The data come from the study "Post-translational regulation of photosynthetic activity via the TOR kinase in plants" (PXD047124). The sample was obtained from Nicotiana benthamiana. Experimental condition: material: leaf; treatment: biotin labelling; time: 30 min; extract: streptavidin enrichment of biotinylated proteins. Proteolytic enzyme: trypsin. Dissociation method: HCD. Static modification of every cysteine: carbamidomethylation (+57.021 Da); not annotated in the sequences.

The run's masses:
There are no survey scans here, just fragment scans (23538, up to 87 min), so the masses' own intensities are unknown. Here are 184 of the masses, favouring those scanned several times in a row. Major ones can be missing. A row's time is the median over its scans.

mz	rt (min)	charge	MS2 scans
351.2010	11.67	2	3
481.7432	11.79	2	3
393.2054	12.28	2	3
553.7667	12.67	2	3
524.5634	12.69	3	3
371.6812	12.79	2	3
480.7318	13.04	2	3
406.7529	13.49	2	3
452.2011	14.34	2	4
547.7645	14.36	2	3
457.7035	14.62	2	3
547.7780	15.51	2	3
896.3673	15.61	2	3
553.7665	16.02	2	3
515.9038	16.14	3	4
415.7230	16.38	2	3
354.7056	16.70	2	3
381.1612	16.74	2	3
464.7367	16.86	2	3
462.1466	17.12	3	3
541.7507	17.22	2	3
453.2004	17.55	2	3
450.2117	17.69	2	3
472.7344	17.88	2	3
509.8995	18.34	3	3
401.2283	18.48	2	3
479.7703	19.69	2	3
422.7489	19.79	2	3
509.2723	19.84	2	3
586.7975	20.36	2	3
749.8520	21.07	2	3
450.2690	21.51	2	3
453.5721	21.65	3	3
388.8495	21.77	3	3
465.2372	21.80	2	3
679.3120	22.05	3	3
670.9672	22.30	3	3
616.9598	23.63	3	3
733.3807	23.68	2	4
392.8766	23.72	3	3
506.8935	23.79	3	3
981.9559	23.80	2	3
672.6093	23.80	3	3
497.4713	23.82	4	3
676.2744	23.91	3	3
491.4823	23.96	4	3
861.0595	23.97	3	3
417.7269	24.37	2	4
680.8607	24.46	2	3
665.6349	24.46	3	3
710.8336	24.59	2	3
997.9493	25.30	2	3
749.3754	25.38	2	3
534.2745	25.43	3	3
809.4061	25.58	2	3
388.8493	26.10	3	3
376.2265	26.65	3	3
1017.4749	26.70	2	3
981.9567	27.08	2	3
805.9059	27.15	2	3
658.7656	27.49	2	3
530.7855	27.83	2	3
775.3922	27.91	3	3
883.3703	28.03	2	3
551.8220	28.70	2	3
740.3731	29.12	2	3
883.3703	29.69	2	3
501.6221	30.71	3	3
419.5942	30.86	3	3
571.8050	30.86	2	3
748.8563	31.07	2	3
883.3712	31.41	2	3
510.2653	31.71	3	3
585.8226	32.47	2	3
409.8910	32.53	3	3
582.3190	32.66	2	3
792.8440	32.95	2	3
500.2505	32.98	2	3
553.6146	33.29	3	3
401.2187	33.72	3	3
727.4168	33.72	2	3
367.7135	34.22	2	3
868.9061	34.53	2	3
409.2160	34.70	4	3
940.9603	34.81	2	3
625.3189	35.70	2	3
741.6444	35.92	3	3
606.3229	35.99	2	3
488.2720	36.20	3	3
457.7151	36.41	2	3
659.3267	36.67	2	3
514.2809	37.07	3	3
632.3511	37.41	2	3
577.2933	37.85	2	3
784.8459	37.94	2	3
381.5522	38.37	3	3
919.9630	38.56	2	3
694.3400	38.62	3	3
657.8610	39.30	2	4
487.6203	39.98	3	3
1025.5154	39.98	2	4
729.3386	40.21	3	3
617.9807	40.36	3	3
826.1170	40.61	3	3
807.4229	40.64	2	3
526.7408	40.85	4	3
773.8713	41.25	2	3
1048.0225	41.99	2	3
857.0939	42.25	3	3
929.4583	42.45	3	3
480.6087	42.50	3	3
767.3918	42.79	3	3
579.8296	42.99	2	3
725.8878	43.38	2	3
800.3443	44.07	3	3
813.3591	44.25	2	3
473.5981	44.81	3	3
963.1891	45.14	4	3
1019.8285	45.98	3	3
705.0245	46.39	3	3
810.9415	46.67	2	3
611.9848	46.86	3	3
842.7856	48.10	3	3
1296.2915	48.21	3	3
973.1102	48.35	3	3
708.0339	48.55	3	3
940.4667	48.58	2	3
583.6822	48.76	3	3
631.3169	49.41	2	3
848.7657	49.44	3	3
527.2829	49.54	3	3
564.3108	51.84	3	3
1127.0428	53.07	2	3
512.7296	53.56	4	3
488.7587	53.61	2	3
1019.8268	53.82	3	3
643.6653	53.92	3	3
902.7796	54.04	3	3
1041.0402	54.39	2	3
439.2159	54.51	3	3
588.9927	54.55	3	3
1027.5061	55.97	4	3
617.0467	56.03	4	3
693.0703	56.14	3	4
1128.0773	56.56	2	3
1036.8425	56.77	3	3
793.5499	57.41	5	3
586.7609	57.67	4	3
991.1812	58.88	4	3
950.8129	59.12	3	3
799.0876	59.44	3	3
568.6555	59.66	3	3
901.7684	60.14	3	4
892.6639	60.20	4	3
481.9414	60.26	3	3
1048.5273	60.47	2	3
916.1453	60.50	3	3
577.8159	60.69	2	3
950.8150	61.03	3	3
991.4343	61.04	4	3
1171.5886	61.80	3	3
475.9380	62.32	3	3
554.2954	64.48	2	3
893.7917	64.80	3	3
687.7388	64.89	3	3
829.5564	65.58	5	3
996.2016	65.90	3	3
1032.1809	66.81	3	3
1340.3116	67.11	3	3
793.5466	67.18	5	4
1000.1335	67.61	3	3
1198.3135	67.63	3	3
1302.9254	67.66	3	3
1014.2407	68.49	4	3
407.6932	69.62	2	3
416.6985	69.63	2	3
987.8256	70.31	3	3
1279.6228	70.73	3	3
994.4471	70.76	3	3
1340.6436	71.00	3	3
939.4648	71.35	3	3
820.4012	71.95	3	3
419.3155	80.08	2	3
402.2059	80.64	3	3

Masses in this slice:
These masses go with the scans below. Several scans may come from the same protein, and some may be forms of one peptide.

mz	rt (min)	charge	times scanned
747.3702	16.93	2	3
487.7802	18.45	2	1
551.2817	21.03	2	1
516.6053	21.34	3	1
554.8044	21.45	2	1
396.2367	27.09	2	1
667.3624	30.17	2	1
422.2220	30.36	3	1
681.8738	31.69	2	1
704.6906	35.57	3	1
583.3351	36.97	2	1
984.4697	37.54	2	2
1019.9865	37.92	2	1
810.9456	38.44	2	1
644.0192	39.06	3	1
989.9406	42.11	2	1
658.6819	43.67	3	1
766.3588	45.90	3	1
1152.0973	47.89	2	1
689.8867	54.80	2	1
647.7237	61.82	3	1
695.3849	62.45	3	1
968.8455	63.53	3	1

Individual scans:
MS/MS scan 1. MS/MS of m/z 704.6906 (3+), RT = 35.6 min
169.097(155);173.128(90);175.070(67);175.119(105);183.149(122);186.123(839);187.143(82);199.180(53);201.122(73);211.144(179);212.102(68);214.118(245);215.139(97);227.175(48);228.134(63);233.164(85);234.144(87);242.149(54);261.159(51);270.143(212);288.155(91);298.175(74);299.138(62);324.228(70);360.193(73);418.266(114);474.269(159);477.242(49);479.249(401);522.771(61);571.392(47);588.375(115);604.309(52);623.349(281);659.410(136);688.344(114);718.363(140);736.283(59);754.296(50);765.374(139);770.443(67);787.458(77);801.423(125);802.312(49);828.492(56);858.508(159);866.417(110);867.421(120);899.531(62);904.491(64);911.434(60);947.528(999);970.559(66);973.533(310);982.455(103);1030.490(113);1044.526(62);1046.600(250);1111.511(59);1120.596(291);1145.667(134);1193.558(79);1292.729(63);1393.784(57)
Fragment annotation: y5+ (623.349), y8+ +PNL (947.528), y8++ (474.269), y9+ +V (1046.600), y10+ +V (1145.667), y11+ +F (1292.729), y12+ +T (1393.784), b2+ +NV (214.118), b8-H2O+ (802.312), a2+ (186.123), internal LPHE (477.242), internal PNLPHE (688.344)
Rank 1: NVSSDSETFVVPNLPHEIK
Assignment confidence: 90%

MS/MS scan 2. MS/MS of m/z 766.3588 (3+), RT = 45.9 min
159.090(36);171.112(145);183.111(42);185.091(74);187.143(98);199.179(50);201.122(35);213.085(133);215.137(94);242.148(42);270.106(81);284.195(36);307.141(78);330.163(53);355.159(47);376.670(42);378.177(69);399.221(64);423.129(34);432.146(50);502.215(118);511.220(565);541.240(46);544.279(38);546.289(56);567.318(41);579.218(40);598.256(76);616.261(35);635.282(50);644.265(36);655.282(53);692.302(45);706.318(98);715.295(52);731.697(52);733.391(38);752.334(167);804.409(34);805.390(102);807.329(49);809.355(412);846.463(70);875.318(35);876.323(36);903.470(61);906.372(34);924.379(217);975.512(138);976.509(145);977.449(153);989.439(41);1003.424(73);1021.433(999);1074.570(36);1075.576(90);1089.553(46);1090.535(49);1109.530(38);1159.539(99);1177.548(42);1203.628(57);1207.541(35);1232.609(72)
Fragment annotation: y2+ +CK (307.141), y3+ +A (378.177), y4+ +Y (541.240), y5+ +G (598.256), y6+ +G (655.282), y7+ +P (752.334), y7++ (376.670), y8+ +G (809.355), y9+ +D (924.379), y10+ +P (1021.433), y10++ (511.220), y12+ +SV (1207.541), b2+ +AV (171.112), b3+ +L (284.195), b4+ +D (399.221), b5+ +F (546.289), b6+ +C (706.318), b7+ +V (805.390), b11+ (1177.548), y9-H2O+ (906.372), y10-H2O+ (1003.424), y10-H2O++ (502.215), b11-H2O+ (1159.539), internal LS-H2O (183.111), internal PD-CO (185.091), internal LS (201.122), internal PD (213.085), internal PDG (270.106), internal DFC (423.129)
Rank 1: AVLDFCVGDLSVPDGPGGYACK
Assignment confidence: 99%

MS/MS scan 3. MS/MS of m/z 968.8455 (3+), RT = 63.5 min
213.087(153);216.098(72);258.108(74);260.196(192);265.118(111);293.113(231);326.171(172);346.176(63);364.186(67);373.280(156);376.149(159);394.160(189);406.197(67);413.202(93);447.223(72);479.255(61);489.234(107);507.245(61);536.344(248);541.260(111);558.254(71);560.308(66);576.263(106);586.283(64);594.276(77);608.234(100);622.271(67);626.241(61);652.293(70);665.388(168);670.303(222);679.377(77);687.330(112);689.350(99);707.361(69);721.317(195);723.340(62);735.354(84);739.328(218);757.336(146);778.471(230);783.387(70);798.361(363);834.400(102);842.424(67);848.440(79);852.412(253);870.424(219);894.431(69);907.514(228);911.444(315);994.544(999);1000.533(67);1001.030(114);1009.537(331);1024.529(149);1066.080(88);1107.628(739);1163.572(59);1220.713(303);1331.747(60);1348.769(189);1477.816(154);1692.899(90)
Fragment annotation: -
Rank 1: unassigned

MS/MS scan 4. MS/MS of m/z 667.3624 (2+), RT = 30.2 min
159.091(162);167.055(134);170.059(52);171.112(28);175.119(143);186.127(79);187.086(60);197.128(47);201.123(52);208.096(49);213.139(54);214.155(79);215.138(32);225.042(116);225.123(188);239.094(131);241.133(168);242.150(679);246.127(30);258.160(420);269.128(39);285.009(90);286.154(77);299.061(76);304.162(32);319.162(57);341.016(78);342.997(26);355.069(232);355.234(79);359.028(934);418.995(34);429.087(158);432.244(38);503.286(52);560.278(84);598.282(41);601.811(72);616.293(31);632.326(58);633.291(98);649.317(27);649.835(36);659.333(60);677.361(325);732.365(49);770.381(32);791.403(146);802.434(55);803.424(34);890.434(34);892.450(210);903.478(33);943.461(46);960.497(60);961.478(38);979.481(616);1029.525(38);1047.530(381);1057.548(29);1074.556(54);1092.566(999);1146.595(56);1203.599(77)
Fragment annotation: y1+ +R (175.119), y2+ +E (304.162), y5+ +PYL (677.361), y6+ +N (791.403), y7+ +T (892.450), y8+ +S (979.481), y9+ +L (1092.566), b2+ +LQ (242.150), b3+ +L (355.234), y8-H2O+ (961.478), y9-H2O+ (1074.556), y10-NH3+ (1203.599), y10-H2O++ (601.811), b2-NH3+ (225.123), a2+ (214.155), internal LS (201.123)
Rank 1: LQLSTNPYLER
Assignment confidence: 99%
Probable second peptide in the scan: WVSGTGIEAIGDK/2 at m/z 666.84, with b2+ (286.154), y3+ (319.162), y4+ (432.244), y6+ (632.326), y8+ (802.434), y9+ (903.478), y10+ (960.497), y11+ (1047.530), y12+ (1146.595)

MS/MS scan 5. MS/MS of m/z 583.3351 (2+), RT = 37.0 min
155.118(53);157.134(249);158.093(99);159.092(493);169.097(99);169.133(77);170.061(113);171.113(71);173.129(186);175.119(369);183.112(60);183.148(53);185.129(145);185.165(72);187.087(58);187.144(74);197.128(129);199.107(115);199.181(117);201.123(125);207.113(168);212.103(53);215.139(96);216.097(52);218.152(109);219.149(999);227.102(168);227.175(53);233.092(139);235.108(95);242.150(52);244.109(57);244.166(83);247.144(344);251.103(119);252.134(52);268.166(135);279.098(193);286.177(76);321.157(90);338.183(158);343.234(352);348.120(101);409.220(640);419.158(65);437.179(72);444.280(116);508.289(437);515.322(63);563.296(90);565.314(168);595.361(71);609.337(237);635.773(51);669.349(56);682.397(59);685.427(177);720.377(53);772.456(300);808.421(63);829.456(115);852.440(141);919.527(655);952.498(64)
Fragment annotation: y3+ +PVK (343.234), y4+ +T (444.280), y5+ +A (515.322), y7+ +GL (685.427), y8+ +S (772.456), y9+ +F (919.527), b2+ +FV (247.144), a2+ (219.149), internal GLA (242.150), internal LAT-H2O (268.166), internal LAT (286.177)
Rank 1: FVFSGLATPVK
Assignment confidence: 99%

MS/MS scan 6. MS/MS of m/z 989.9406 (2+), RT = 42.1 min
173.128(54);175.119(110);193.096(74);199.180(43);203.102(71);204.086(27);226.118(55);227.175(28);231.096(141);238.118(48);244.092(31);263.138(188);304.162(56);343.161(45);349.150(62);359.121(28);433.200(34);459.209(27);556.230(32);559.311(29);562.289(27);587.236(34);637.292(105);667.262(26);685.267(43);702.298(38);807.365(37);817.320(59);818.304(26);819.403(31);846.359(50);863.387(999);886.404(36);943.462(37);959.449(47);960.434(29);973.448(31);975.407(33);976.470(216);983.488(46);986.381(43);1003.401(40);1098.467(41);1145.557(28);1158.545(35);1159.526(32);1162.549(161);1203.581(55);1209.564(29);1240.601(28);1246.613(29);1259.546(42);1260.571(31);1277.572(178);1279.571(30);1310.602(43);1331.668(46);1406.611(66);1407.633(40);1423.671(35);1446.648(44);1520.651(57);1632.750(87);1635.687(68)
Fragment annotation: y1+ +R (175.119), y2+ +E (304.162), y3+ +E (433.200), y5+ +GF (637.292), y7+ +PE (863.387), y8+ +L (976.470), y9+ +W (1162.549), y10+ +D (1277.572), y11+ +E (1406.611), y12+ +N (1520.651), y13+ +D (1635.687), b2+ +TE (231.096), b4+ +LD (459.209), b6+ +NE (702.298), b7+ +D (817.320), b8+ +W (1003.401), y7-NH3+ (846.359), y8-NH3+ (959.449), y10-H2O+ (1259.546), y10-NH3+ (1260.571), b5-NH3+ (556.230), b6-NH3+ (685.267), b8-NH3+ (986.381), b9-H2O+ (1098.467), a2+ (203.102), a8+ (975.407), internal NE (244.092), internal LDN (343.161), internal DNE (359.121)
Rank 1: TELDNEDWLPEGFEER
Assignment confidence: 99%

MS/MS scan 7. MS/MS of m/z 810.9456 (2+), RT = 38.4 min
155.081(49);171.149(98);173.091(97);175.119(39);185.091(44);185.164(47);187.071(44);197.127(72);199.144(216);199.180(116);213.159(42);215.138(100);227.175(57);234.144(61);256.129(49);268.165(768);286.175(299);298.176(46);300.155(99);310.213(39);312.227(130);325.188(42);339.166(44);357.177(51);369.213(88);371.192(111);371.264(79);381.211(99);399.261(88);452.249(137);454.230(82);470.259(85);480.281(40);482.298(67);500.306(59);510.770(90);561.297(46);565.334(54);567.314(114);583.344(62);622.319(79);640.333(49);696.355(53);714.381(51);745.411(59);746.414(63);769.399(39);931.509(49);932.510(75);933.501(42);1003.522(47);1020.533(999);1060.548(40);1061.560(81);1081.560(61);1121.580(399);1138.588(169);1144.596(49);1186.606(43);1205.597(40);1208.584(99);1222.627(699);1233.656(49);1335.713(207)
Fragment annotation: y2+ +SK (234.144), y3+ +F (381.211), y4+ +V (480.281), y5+ +S (567.314), y6+ +E (696.355), y9+ +PLN (1020.533), y9++ (510.770), y10+ +T (1121.580), y10++ (561.297), y11+ +T (1222.627), y12+ +I (1335.713), b2+ +AT (173.091), b3+ +I (286.175), b4+ +I (399.261), b5+ +T (500.306), y11-NH3+ (1205.597), b2-H2O+ (155.081), b3-H2O+ (268.165), b5-H2O+ (482.298), b6-H2O+ (583.344), a4+ (371.264), internal TI-H2O (197.127), internal II-CO (199.180), internal TI (215.138), internal II (227.175), internal TTP (300.155), internal PLN (325.188), internal LNE-H2O (339.166), internal LNE (357.177), internal PLNE (454.230), internal PLNESV (640.333)
Rank 1: ATIITTPLNESVFSK
Assignment confidence: 99%

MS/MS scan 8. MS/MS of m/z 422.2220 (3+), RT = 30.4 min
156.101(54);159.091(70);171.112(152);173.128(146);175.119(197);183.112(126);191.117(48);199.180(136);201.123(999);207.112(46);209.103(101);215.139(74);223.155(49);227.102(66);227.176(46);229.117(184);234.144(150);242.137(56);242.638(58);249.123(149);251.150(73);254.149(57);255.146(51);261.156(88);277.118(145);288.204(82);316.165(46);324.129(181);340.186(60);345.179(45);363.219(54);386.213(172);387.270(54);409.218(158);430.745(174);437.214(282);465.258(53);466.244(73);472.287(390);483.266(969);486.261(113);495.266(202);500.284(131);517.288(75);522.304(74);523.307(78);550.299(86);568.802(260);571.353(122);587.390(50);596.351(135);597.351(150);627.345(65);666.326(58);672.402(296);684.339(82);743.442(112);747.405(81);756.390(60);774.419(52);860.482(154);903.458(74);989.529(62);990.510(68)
Fragment annotation: y2+ +SK (234.144), y6+ (747.405), y7+ +L (860.482), y7++ (430.745), y8+ +E (989.529), y8++ (495.266), y9++ +F (568.802), y3-H2O+ (345.179), y8-H2O++ (486.261)
Rank 1: GAFELIRDESK
Assignment confidence: 90%

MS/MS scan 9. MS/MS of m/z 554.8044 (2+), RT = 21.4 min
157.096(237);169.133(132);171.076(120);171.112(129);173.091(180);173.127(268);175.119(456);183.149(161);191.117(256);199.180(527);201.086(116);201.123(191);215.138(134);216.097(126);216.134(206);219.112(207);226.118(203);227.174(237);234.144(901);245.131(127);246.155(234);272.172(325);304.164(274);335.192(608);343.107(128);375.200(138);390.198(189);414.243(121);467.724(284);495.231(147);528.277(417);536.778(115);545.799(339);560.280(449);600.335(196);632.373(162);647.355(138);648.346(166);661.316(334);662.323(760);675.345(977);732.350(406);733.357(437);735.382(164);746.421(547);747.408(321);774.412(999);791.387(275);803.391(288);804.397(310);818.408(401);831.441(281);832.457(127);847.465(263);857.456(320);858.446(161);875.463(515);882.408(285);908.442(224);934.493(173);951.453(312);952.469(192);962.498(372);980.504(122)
Fragment annotation: y2+ +SK (234.144), y3+ +T (335.192), b4+ (528.277), b5+ +F (675.345), b6+ +V (774.412), b7+ +T (875.463), b8+ +S (962.498), y2-H2O+ (216.134), y8-H2O+ (934.493), b7-H2O+ (857.456), a6+ (746.421), a7+ (847.465), prec-H2O++ (545.799)
Rank 1: REELFVTSK
Assignment confidence: 99%
Probable second peptide in the scan: GVFAAGDVQDK/2 at m/z 553.78, with b2+ (157.096), b3+ (304.164), b4+ (375.200), y3+ (390.198), y6+ (661.316), y7+ (732.350), y8+ (803.391)

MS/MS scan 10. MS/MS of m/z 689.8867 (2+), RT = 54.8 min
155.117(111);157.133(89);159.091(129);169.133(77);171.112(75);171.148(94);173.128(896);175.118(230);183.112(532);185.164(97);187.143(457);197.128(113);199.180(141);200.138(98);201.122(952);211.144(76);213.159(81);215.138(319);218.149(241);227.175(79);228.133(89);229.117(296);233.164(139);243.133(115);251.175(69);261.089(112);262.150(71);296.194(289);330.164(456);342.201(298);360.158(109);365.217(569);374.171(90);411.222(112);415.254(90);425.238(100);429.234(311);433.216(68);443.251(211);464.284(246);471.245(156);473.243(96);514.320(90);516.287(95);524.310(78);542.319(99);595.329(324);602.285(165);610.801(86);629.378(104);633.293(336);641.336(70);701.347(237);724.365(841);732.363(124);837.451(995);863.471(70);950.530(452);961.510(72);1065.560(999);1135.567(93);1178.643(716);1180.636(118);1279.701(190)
Fragment annotation: y2+ +AK (218.149), y3+ +F (365.217), y4+ +V (464.284), y5+ +M (595.329), y6+ +E (724.365), y7+ +I (837.451), y8+ +L (950.530), y9+ +D (1065.560), y10+ +L (1178.643), y11+ +T (1279.701), b2+ +VT (201.122), b4+ +LD (429.234), b5+ +L (542.319), y2-H2O+ (200.138), b2-H2O+ (183.112), b3-H2O+ (296.194), b4-H2O+ (411.222), b5-H2O+ (524.310), a2+ (173.128), a5+ (514.320), internal TL-CO (187.143), internal TL-H2O (197.128), internal LI-CO (199.180), internal TL (215.138), internal LI (227.175), internal LD (229.117), internal IE (243.133), internal EM (261.089), internal TLD (330.164), internal LDL (342.201), internal EMV (360.158), internal IEM (374.171), internal TLDL (443.251), internal DLIE (471.245), internal IEMV (473.243)
Rank 1: VTLDLIEMVFAK
Assignment confidence: 99%

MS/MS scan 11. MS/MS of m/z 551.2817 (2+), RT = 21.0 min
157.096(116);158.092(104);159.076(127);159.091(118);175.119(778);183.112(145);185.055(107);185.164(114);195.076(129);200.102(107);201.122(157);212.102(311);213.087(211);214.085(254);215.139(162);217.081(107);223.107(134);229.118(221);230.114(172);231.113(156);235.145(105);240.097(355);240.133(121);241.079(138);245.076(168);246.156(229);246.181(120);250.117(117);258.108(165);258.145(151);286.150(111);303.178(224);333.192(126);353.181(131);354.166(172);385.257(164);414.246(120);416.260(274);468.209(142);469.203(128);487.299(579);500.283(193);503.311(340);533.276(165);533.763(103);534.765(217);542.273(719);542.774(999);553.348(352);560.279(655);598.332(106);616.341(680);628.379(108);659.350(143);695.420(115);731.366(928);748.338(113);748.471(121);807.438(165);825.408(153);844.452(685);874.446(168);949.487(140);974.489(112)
Fragment annotation: y1+ +R (175.119), y2+ +Q (303.178), y3+ +L (416.260), y4+ +A (487.299), y5+ +E (616.341), y6+ +D (731.366), y7+ +L (844.452), b2+ +QE (258.108), y1-NH3+ (158.092), y2-NH3+ (286.150), y5-H2O+ (598.332), b2-H2O+ (240.097), b2-NH3+ (241.079), b3-H2O+ (353.181), b3-NH3+ (354.166), b4-H2O+ (468.209), a2+ (230.114), prec-H2O++ (542.273), internal LD-CO (201.122), internal DE-CO (217.081), internal LD (229.118), internal DE (245.076)
Rank 1: QELDEALQR
Assignment confidence: 99%

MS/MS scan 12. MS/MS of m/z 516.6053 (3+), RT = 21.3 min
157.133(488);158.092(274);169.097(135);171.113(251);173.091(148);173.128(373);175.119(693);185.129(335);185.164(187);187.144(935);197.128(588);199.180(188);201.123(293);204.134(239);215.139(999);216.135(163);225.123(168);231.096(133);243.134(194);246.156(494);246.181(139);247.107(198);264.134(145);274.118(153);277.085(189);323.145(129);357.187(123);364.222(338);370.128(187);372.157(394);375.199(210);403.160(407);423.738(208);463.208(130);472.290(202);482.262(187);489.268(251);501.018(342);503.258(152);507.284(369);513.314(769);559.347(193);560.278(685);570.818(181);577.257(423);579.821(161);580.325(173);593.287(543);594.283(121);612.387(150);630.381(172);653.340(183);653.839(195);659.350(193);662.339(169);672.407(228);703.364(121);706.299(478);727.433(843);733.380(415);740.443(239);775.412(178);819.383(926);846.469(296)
Fragment annotation: y2+ +VK (246.181), y5+ +AEL (559.347), y6+ +A (630.381), y7+ +P (727.433), y7++ (364.222), y11++ (579.821), y12++ +M[Oxidation] (653.340), b2+ +EI (243.134), y11-H2O++ (570.818), b2-H2O+ (225.123), b3-H2O+ (372.157), a2+ (215.139), internal PAAEL (482.262), y11++ isotope (580.325), y12++ isotope (653.839)
Rank 1: EIM[Oxidation]ESSKPAAELVK
Assignment confidence: 90%

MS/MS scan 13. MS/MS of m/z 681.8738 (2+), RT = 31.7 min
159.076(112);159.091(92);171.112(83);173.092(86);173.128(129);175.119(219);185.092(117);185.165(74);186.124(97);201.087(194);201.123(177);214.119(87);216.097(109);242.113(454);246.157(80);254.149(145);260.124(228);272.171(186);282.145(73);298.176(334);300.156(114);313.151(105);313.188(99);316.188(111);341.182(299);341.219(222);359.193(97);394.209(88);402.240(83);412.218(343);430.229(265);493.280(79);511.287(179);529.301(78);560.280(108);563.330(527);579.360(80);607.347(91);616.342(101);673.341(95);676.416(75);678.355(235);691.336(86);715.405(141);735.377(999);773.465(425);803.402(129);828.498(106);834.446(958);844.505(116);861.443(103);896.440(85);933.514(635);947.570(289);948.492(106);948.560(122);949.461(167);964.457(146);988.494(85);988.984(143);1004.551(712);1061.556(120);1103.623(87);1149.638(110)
Fragment annotation: y1+ +R (175.119), y2+ +A (246.157), y5+ +GFI (563.330), y6+ +N[Deamidated] (678.355), y7+ +G (735.377), y8+ +V (834.446), y9+ +V (933.514), y10+ +A (1004.551), y11+ +V (1103.623), b2+ +SA (159.076), b3+ +T (260.124), b4+ +V (359.193), b5+ +A (430.229), b6+ +V (529.301), b3-H2O+ (242.113), b4-H2O+ (341.182), b5-H2O+ (412.218), b6-H2O+ (511.287), internal VA (171.112), internal AT (173.092), internal TV-CO (173.128), internal TV (201.123)
Rank 1: SATVAVVGN[Deamidated]GFIAR
Assignment confidence: 99%

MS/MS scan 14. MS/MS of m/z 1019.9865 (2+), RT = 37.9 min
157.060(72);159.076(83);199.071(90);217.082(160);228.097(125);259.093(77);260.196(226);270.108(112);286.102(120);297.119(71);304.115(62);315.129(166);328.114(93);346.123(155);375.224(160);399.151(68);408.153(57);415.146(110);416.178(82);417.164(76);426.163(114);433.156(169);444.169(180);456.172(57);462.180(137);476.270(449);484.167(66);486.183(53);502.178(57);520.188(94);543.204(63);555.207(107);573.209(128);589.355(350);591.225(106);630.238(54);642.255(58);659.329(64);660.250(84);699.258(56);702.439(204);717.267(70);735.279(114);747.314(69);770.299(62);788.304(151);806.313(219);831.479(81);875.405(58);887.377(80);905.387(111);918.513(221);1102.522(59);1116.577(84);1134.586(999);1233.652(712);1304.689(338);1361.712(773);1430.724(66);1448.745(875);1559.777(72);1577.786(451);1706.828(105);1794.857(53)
Fragment annotation: y2+ +LK (260.196), y3+ +D (375.224), y4+ +T (476.270), y5+ +L (589.355), y6+ +L (702.439), y7+ +E (831.479), y8+ +S (918.513), y10+ +DT (1134.586), y11+ +V (1233.652), y12+ +A (1304.689), y13+ +G (1361.712), y14+ +S (1448.745), y15+ +E (1577.786), y16+ +E (1706.828), b2+ +AS (159.076), b5+ +SSE (462.180), b6+ +E (591.225), b8+ +SG (735.279), b9+ +A (806.313), b10+ +V (905.387), y10-H2O+ (1116.577), y14-H2O+ (1430.724), y15-H2O+ (1559.777), b3-H2O+ (228.097), b4-H2O+ (315.129), b5-H2O+ (444.169), b6-H2O+ (573.209), b7-H2O+ (660.250), b8-H2O+ (717.267), b9-H2O+ (788.304), b10-H2O+ (887.377), internal SE-H2O (199.071), internal SE (217.082), internal EE (259.093), internal SSE-H2O (286.102), internal SSE (304.115), internal SEE-H2O (328.114), internal SEE (346.123), internal SSEE (433.156)
Rank 1: ASSSEESGAVDTSELLTDLK
Assignment confidence: 99%

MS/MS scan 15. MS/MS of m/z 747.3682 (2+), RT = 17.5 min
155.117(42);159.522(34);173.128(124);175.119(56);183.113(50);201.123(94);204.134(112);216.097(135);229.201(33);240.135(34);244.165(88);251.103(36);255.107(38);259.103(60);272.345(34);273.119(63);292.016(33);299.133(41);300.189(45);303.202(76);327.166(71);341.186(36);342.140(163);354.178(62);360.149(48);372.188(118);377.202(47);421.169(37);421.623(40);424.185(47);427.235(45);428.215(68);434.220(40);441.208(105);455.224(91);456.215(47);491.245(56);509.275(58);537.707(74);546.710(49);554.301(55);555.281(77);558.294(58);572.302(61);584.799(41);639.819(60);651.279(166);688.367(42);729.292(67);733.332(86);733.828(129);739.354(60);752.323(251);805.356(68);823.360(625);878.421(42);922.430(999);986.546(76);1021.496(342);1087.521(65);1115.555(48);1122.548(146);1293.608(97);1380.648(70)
Fragment annotation: y3+ +TEK (377.202), y4+ +G (434.220), y5+ +G (491.245), y6+ +C (651.279), y7+ +T (752.323), y8+ +A (823.360), y9+ +V (922.430), y10+ +V (1021.496), y11+ +T (1122.548), y13+ +GN (1293.608), y14+ +S (1380.648), b2+ +LS (201.123), b4+ +GN (372.188), b6+ +TV (572.302), y8-H2O+ (805.356), b2-H2O+ (183.113), b3-H2O+ (240.135), b4-H2O+ (354.178), b5-H2O+ (455.224), b6-NH3+ (555.281), a2+ (173.128), internal NT (216.097), internal GNT-H2O (255.107), internal SGN (259.103), internal GNT (273.119), internal TVV (300.189), internal SGNT (360.149)
Rank 1: LSGNTVVATCGGTEK
Assignment confidence: 99%

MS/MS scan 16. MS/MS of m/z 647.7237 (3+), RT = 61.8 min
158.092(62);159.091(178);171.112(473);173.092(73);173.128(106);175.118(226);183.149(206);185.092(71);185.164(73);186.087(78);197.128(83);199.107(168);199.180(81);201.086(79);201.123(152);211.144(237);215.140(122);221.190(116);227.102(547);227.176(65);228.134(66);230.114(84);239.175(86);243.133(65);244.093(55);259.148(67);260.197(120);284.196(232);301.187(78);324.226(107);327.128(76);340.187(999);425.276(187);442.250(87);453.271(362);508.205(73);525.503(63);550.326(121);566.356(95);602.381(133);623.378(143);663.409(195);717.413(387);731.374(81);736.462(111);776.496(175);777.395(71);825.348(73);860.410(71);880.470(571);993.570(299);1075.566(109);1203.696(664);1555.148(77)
Fragment annotation: y2+ +IK (260.197), y5+ +QTI (602.381), y6+ +D (717.413), y7+ +Y (880.470), y8+ +L (993.570), y10+ +PL (1203.696), b2+ +GL (171.112), b3+ +L (284.196), b6+ +PEL (623.378), b7+ +L (736.462), internal LLP (324.226), internal LPE (340.187), internal LLPE (453.271), internal YDQT (508.205), internal PELLP (550.326), internal PELLPL (663.409)
Rank 1: GLLPELLPLLYDQTIIK at M+2
Assignment confidence: 99%

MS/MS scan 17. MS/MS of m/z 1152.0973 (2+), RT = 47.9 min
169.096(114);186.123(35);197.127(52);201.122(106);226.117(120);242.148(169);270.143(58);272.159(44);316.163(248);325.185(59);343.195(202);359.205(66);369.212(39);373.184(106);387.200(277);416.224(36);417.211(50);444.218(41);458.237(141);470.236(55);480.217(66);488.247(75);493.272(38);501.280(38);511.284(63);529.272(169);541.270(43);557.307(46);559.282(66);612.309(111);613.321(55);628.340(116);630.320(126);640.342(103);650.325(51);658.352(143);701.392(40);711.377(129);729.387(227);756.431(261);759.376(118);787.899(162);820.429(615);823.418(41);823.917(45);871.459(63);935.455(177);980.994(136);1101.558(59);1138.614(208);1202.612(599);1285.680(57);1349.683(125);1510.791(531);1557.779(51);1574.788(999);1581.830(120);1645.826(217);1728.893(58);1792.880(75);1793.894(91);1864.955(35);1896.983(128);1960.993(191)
Fragment annotation: y4+ (480.217), y6+ +GI (650.325), y8+ +GL (820.429), y9+ +N[Deamidated] (935.455), y12+ +PGL (1202.612), y13+ +F (1349.683), y15+ +PQ (1574.788), y15++ (787.899), y16+ +A (1645.826), y16++ (823.418), y17+ +F (1792.880), y19+ +PA (1960.993), y19++ (980.994), b3+ +AAV (242.148), b4+ +T (343.195), b6+ +PA (511.284), b7+ +F (658.352), b8+ +A (729.387), b11+ +PQF (1101.558), y4-CH4SO+ (416.224), y8-CH4SO+ (756.431), y9-CH4SO+ (871.459), y12-CH4SO+ (1138.614), y13-CH4SO+ (1285.680), y15-CH4SO+ (1510.791), y16-CH4SO+ (1581.830), y17-CH4SO+ (1728.893), y19-CH4SO+ (1896.983), b4-H2O+ (325.185), b6-H2O+ (493.272), b7-H2O+ (640.342), b8-H2O+ (711.377), a8+ (701.392), internal PA (169.096), internal VT (201.122), internal PQ (226.117), internal TPA (270.143), internal AVT (272.159), internal PAF (316.163), internal AVTP (369.212), internal PQF (373.184), internal PAFA (387.200), internal TPAF (417.211), internal FAPQ (444.218), internal PQFP (470.236), internal PAFAPQ (612.309), y16++ isotope (823.917), y17+ isotope (1793.894)
Rank 1: AAVTPAFAPQFPGLN[Deamidated]GLGISM[Oxidation]AR
Assignment confidence: 99%

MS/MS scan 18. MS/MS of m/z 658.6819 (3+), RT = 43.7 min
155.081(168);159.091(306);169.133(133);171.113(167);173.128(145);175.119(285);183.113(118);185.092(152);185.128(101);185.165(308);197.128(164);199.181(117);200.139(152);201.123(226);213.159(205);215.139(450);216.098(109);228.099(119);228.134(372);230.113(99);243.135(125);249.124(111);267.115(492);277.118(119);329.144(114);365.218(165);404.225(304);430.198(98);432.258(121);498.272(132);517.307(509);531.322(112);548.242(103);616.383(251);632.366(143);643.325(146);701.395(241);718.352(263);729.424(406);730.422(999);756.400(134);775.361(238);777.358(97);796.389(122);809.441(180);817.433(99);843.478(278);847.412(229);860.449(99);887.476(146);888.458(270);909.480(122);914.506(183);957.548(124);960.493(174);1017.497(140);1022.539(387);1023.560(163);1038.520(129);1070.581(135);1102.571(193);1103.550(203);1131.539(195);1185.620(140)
Fragment annotation: y1+ +R (175.119), y4+ +SGI (432.258), y5+ +V (531.322), y6+ +T (632.366), y7+ +P (729.424), y7++ (365.218), y8+ +N (843.478), y9+ +A (914.506), y11+ +GV (1070.581), y16++ (817.433), b2+ +EI (243.135), b9+ (960.493), a2+ (215.139), internal GVA (228.134), internal PGFPV (498.272), y7+ isotope (730.422)
Rank 1: EIPGFPVYGVANPTVSGIR at M+1
Assignment confidence: 90%

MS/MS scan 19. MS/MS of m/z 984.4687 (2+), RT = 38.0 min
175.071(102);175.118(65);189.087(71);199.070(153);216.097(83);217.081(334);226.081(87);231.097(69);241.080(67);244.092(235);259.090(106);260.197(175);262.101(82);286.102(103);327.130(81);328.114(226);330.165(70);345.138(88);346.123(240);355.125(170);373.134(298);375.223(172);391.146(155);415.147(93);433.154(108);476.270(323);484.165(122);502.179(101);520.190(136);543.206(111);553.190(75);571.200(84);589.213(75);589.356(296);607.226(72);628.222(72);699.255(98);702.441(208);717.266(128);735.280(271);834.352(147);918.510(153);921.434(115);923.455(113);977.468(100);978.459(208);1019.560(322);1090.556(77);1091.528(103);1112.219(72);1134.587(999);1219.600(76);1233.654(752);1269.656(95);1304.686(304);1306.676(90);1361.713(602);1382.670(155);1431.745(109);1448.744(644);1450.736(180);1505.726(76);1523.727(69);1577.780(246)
Compared with scan 14, the neutral mass is about 71.04 Da lighter. The peaks in common include scan 14's y6+, y8+, y10+, y11+, y12+, y13+, y14+ and y15+. Shifted by that mass: scan 14's b5+ to 391.146 (b4+ here), b6+ to 520.190 (b5+ here), b9+ to 735.280 (b8+ here), b10+ to 834.352 (b9+ here).
Fragment annotation: y2+ +LK (260.197), y3+ +D (375.223), y4+ +T (476.270), y5+ +L (589.356), y6+ +L (702.441), y8+ +SE (918.510), y9+ +T (1019.560), y10+ +D (1134.587), y11+ +V (1233.654), y12+ +A (1304.686), y13+ +G (1361.713), y14+ +S (1448.744), y15+ +E (1577.780), b2+ +SS (175.071), b3+ +S (262.101), b4+ +E (391.146), b5+ +E (520.190), b6+ +S (607.226), b8+ +GA (735.280), b9+ +V (834.352), b3-H2O+ (244.092), b4-H2O+ (373.134), b5-H2O+ (502.179), b6-H2O+ (589.213), b8-H2O+ (717.266), internal TS (189.087), internal SE-H2O (199.070), internal SGA (216.097), internal SE (217.081), internal EE-CO (231.097), internal EE-H2O (241.080), internal EE (259.090), internal SEE-H2O (328.114), internal SEL (330.165), internal ESGA (345.138), internal SEE (346.123), internal SSEE (433.154)
Rank 1: SSSEESGAVDTSELLTDLK
Assignment confidence: 99%

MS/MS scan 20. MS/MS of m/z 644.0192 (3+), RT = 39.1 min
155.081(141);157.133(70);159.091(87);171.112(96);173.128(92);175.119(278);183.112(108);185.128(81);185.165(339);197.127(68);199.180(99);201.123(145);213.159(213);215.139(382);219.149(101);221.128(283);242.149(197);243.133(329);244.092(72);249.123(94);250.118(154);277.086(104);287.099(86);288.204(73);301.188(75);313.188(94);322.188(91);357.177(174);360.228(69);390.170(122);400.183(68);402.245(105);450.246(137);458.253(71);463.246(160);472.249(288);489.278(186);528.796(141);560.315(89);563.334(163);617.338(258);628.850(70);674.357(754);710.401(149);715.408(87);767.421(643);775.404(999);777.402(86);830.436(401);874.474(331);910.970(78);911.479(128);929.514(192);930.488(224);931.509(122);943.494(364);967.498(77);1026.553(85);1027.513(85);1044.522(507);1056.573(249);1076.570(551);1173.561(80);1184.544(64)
Fragment annotation: y1+ +R (175.119), y4+ +GIG (402.245), y5+ +S (489.278), y6+ +A (560.315), y7+ +G (617.338), y8+ +G (674.357), y9+ +T (775.404), y10+ +V (874.474), b2+ +M[Oxidation]E (277.086), b3+ +L (390.170), b9+ (943.494), b9++ (472.249), b10+ +L (1056.573), b10++ (528.796), b12++ +VT (628.850), b9-H2O++ (463.246), internal PG (155.081), internal AL-CO (157.133), internal GL (171.112), internal LS-CO (173.128), internal LS-H2O (183.112), internal AL (185.128), internal LV-CO (185.165), internal LS (201.123), internal LV (213.159)
Rank 1: M[Oxidation]ELKPGLSALVTGGASGIGR
Assignment confidence: 99%
Probable second peptide in the scan: LENYGFIQFR/2 at m/z 643.83, with b2+ (243.133), y2+ (322.188), b3+ (357.177), y3+ (450.246), y4+ (563.334), y5+ (710.401), y6+ (767.421), y7+ (930.488), y8+ (1044.522)

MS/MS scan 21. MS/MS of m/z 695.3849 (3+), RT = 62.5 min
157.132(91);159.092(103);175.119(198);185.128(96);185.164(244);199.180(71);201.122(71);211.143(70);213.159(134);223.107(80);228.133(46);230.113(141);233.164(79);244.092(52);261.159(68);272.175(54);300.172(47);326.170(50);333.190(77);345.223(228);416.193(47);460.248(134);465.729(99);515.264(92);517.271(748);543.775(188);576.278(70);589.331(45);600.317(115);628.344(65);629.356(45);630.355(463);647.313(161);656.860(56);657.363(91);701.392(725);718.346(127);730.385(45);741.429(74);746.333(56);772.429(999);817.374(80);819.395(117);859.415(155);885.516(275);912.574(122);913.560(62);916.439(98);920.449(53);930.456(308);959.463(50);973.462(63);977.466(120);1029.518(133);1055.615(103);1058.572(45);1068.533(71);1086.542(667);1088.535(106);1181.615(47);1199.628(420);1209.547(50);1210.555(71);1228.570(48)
Fragment annotation: y1+ +R (175.119), y3+ +AV (345.223), y4+ +D (460.248), y5+ +G (517.271), y6+ +I (630.355), y7+ +A (701.392), y8+ +A (772.429), y9+ +I (885.516), y11+ +GL (1055.615), b2+ +LP (211.143), b7+ (730.385), b8+ +E (859.415), b9+ +A (930.456), b10+ +V (1029.518), b11+ +G (1086.542), b12+ +L (1199.628), b11-H2O+ (1068.533), b12-H2O+ (1181.615), internal IA-CO (157.132), internal IA (185.128), internal AVG (228.133), internal GDA (244.092), internal PLD (326.170)
Rank 1: LPLDSGFEAVGLIAAIGDAVR
Assignment confidence: 65%
Close rivals: LPLDSGFEAVGIIAAIGDAVR [30%]
These differ only by I and L, which have the same mass.

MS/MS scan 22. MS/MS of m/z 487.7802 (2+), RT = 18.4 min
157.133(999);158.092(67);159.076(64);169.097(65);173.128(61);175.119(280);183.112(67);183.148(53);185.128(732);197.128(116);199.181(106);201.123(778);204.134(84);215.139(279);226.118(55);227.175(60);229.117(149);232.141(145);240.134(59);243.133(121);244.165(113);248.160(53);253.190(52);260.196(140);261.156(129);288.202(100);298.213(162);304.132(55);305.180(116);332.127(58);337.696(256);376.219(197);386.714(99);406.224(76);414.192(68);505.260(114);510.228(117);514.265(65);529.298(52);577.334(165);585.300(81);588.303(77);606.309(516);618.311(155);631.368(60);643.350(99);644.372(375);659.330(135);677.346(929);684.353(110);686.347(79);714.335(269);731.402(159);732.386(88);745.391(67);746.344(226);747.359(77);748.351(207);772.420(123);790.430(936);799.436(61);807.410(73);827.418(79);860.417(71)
Fragment annotation: y2+ +TK (248.160), y3+ +G (305.180), y4+ +A (376.219), y5+ +E (505.260), y6+ +T (606.309), y7+ +A (677.346), y8+ +L (790.430), b2+ +AL (185.128), b3+ +L (298.213), y6-H2O+ (588.303), y7-H2O+ (659.330), y8-H2O+ (772.420), y8-H2O++ (386.714), a2+ (157.133), internal GT (159.076), internal LL-CO (199.181), internal LL (227.175)
Rank 1: ALLATEAGTK
Assignment confidence: 99%

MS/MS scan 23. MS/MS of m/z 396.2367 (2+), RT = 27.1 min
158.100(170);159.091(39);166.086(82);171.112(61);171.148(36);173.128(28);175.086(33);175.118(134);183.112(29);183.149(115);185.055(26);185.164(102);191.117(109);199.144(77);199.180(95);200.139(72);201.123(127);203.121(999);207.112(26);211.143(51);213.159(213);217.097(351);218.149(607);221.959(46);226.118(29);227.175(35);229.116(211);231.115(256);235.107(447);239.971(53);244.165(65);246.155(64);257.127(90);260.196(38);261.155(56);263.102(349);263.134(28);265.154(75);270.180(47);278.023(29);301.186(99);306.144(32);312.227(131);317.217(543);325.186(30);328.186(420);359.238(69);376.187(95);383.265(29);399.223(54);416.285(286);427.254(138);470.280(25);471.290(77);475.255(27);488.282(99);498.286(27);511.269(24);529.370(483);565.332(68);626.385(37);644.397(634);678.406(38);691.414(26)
Fragment annotation: y2+ +AK (218.149), y3+ +V (317.217), y4+ +V (416.285), y5+ +L (529.370), y6+ +D (644.397), b2+ +FD (263.102), b3+ +L (376.187), b4+ +V (475.255), y2-H2O+ (200.139), y2-NH3+ (201.123), y6-H2O+ (626.385), a2+ (235.107), internal VA (171.112), internal VV-CO (171.148), internal LV-CO (185.164), internal VV (199.144), internal LV (213.159), internal DL (229.116), internal VVA (270.180), internal LVV (312.227), internal DLV (328.186), internal LVVA (383.265), internal DLVV (427.254)
Rank 1: FDLVVAK
Assignment confidence: 99%

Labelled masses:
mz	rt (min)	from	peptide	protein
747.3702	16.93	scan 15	LSGNTVVATCGGTEK	Uncharacterized protein LOC107832409 isoform X1 (A0AC58TA63)
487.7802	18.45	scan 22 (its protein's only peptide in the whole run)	ALLATEAGTK	Inositol-1-monophosphatase (A0A1U7WA45) (rests on one peptide)
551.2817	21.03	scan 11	QELDEALQR	Phosphoenolpyruvate carboxylase (A0A1S4D398)
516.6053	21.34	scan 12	EIM[Oxidation]ESSKPAAELVK	Phosphoenolpyruvate carboxylase (A0A1S4D398)
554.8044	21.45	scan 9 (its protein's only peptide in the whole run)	REELFVTSK	Aldo-keto reductase family 4 member C10-like (A0A1U7XL28) (rests on one peptide)
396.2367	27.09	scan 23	FDLVVAK	Pectinesterase (A0A1S3Z2T8)
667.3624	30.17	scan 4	LQLSTNPYLER	Eukaryotic translation initiation factor 3 subunit H (A0A1U7VU74)
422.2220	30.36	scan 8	GAFELIRDESK	Uncharacterized protein LOC107832409 isoform X1 (A0AC58TA63)
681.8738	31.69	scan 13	SATVAVVGN[Deamidated]GFIAR	Pectinesterase (A0A1S3Z2T8)
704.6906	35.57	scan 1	NVSSDSETFVVPNLPHEIK	UGT73A24
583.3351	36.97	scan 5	FVFSGLATPVK	Germin-like protein (A0A1U7WYB1)
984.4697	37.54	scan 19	SSSEESGAVDTSELLTDLK	Protein CURVATURE THYLAKOID 1A, chloroplastic (A0A1U7VXT6)
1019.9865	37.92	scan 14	ASSSEESGAVDTSELLTDLK	Protein CURVATURE THYLAKOID 1A, chloroplastic (A0A1U7VXT6)
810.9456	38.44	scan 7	ATIITTPLNESVFSK	UGT73A24
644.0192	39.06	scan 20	M[Oxidation]ELKPGLSALVTGGASGIGR	Uncharacterized protein LOC107832409 isoform X1 (A0AC58TA63)
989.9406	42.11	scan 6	TELDNEDWLPEGFEER	UGT73A24
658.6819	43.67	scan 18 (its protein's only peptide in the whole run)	EIPGFPVYGVANPTVSGIR at M+1	Paladin (A0A1U7VBQ5) (rests on one peptide)
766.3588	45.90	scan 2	AVLDFCVGDLSVPDGPGGYACK	Germin-like protein (A0A1U7WYB1)
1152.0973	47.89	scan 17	AAVTPAFAPQFPGLN[Deamidated]GLGISM[Oxidation]AR	Germin-like protein (A0A1U7WYB1)
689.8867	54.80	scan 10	VTLDLIEMVFAK	Phosphoenolpyruvate carboxylase (A0A1S4D398)
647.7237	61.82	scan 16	GLLPELLPLLYDQTIIK at M+2	Cullin-associated NEDD8-dissociated protein 1 (A0A1S4B3A6)
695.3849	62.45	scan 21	LPLDSGFEAVGLIAAIGDAVR (I or L uncertain)	Uncharacterized protein LOC107832409 isoform X1 (A0AC58TA63)
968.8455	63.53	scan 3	unassigned	-

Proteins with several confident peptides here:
- Scans 1, 6 and 7: 3 peptides of Glycosyltransferase (UGT73A24, A0A977XRW0, Nicotiana benthamiana). These scans cover residues 34-48, 161-179 and 316-331 of its 476 residues.
- Scans 2, 5 and 17: 3 peptides of Germin-like protein (LOC104233238, A0A1U7WYB1, Nicotiana sylvestris). These scans cover residues 19-40, 50-60 and 67-89 of its 210 residues.
- Scans 8, 15, 20 and 21: 4 peptides of Uncharacterized protein LOC107832409 isoform X1 (LOC107832409, A0AC58TA63, Nicotiana tabacum). These scans cover residues 1-20, 228-238, 353-373 and 455-469 of its 634 residues.
- Scans 10, 11 and 12: 3 peptides of Phosphoenolpyruvate carboxylase (LOC107825450, A0A1S4D398, Nicotiana tabacum). These scans cover residues 205-213, 817-828 and 921-934 of its 964 residues.
- Scans 13 and 23: 2 peptides of Pectinesterase (LOC107782372, A0A1S3Z2T8, Nicotiana tabacum). These scans cover residues 245-251 and 324-337 of its 563 residues.
- Scans 14 and 19: 2 peptides of Protein CURVATURE THYLAKOID 1A, chloroplastic (LOC104222951, A0A1U7VXT6, Nicotiana sylvestris). These scans cover residues 66-85 of its 168 residues.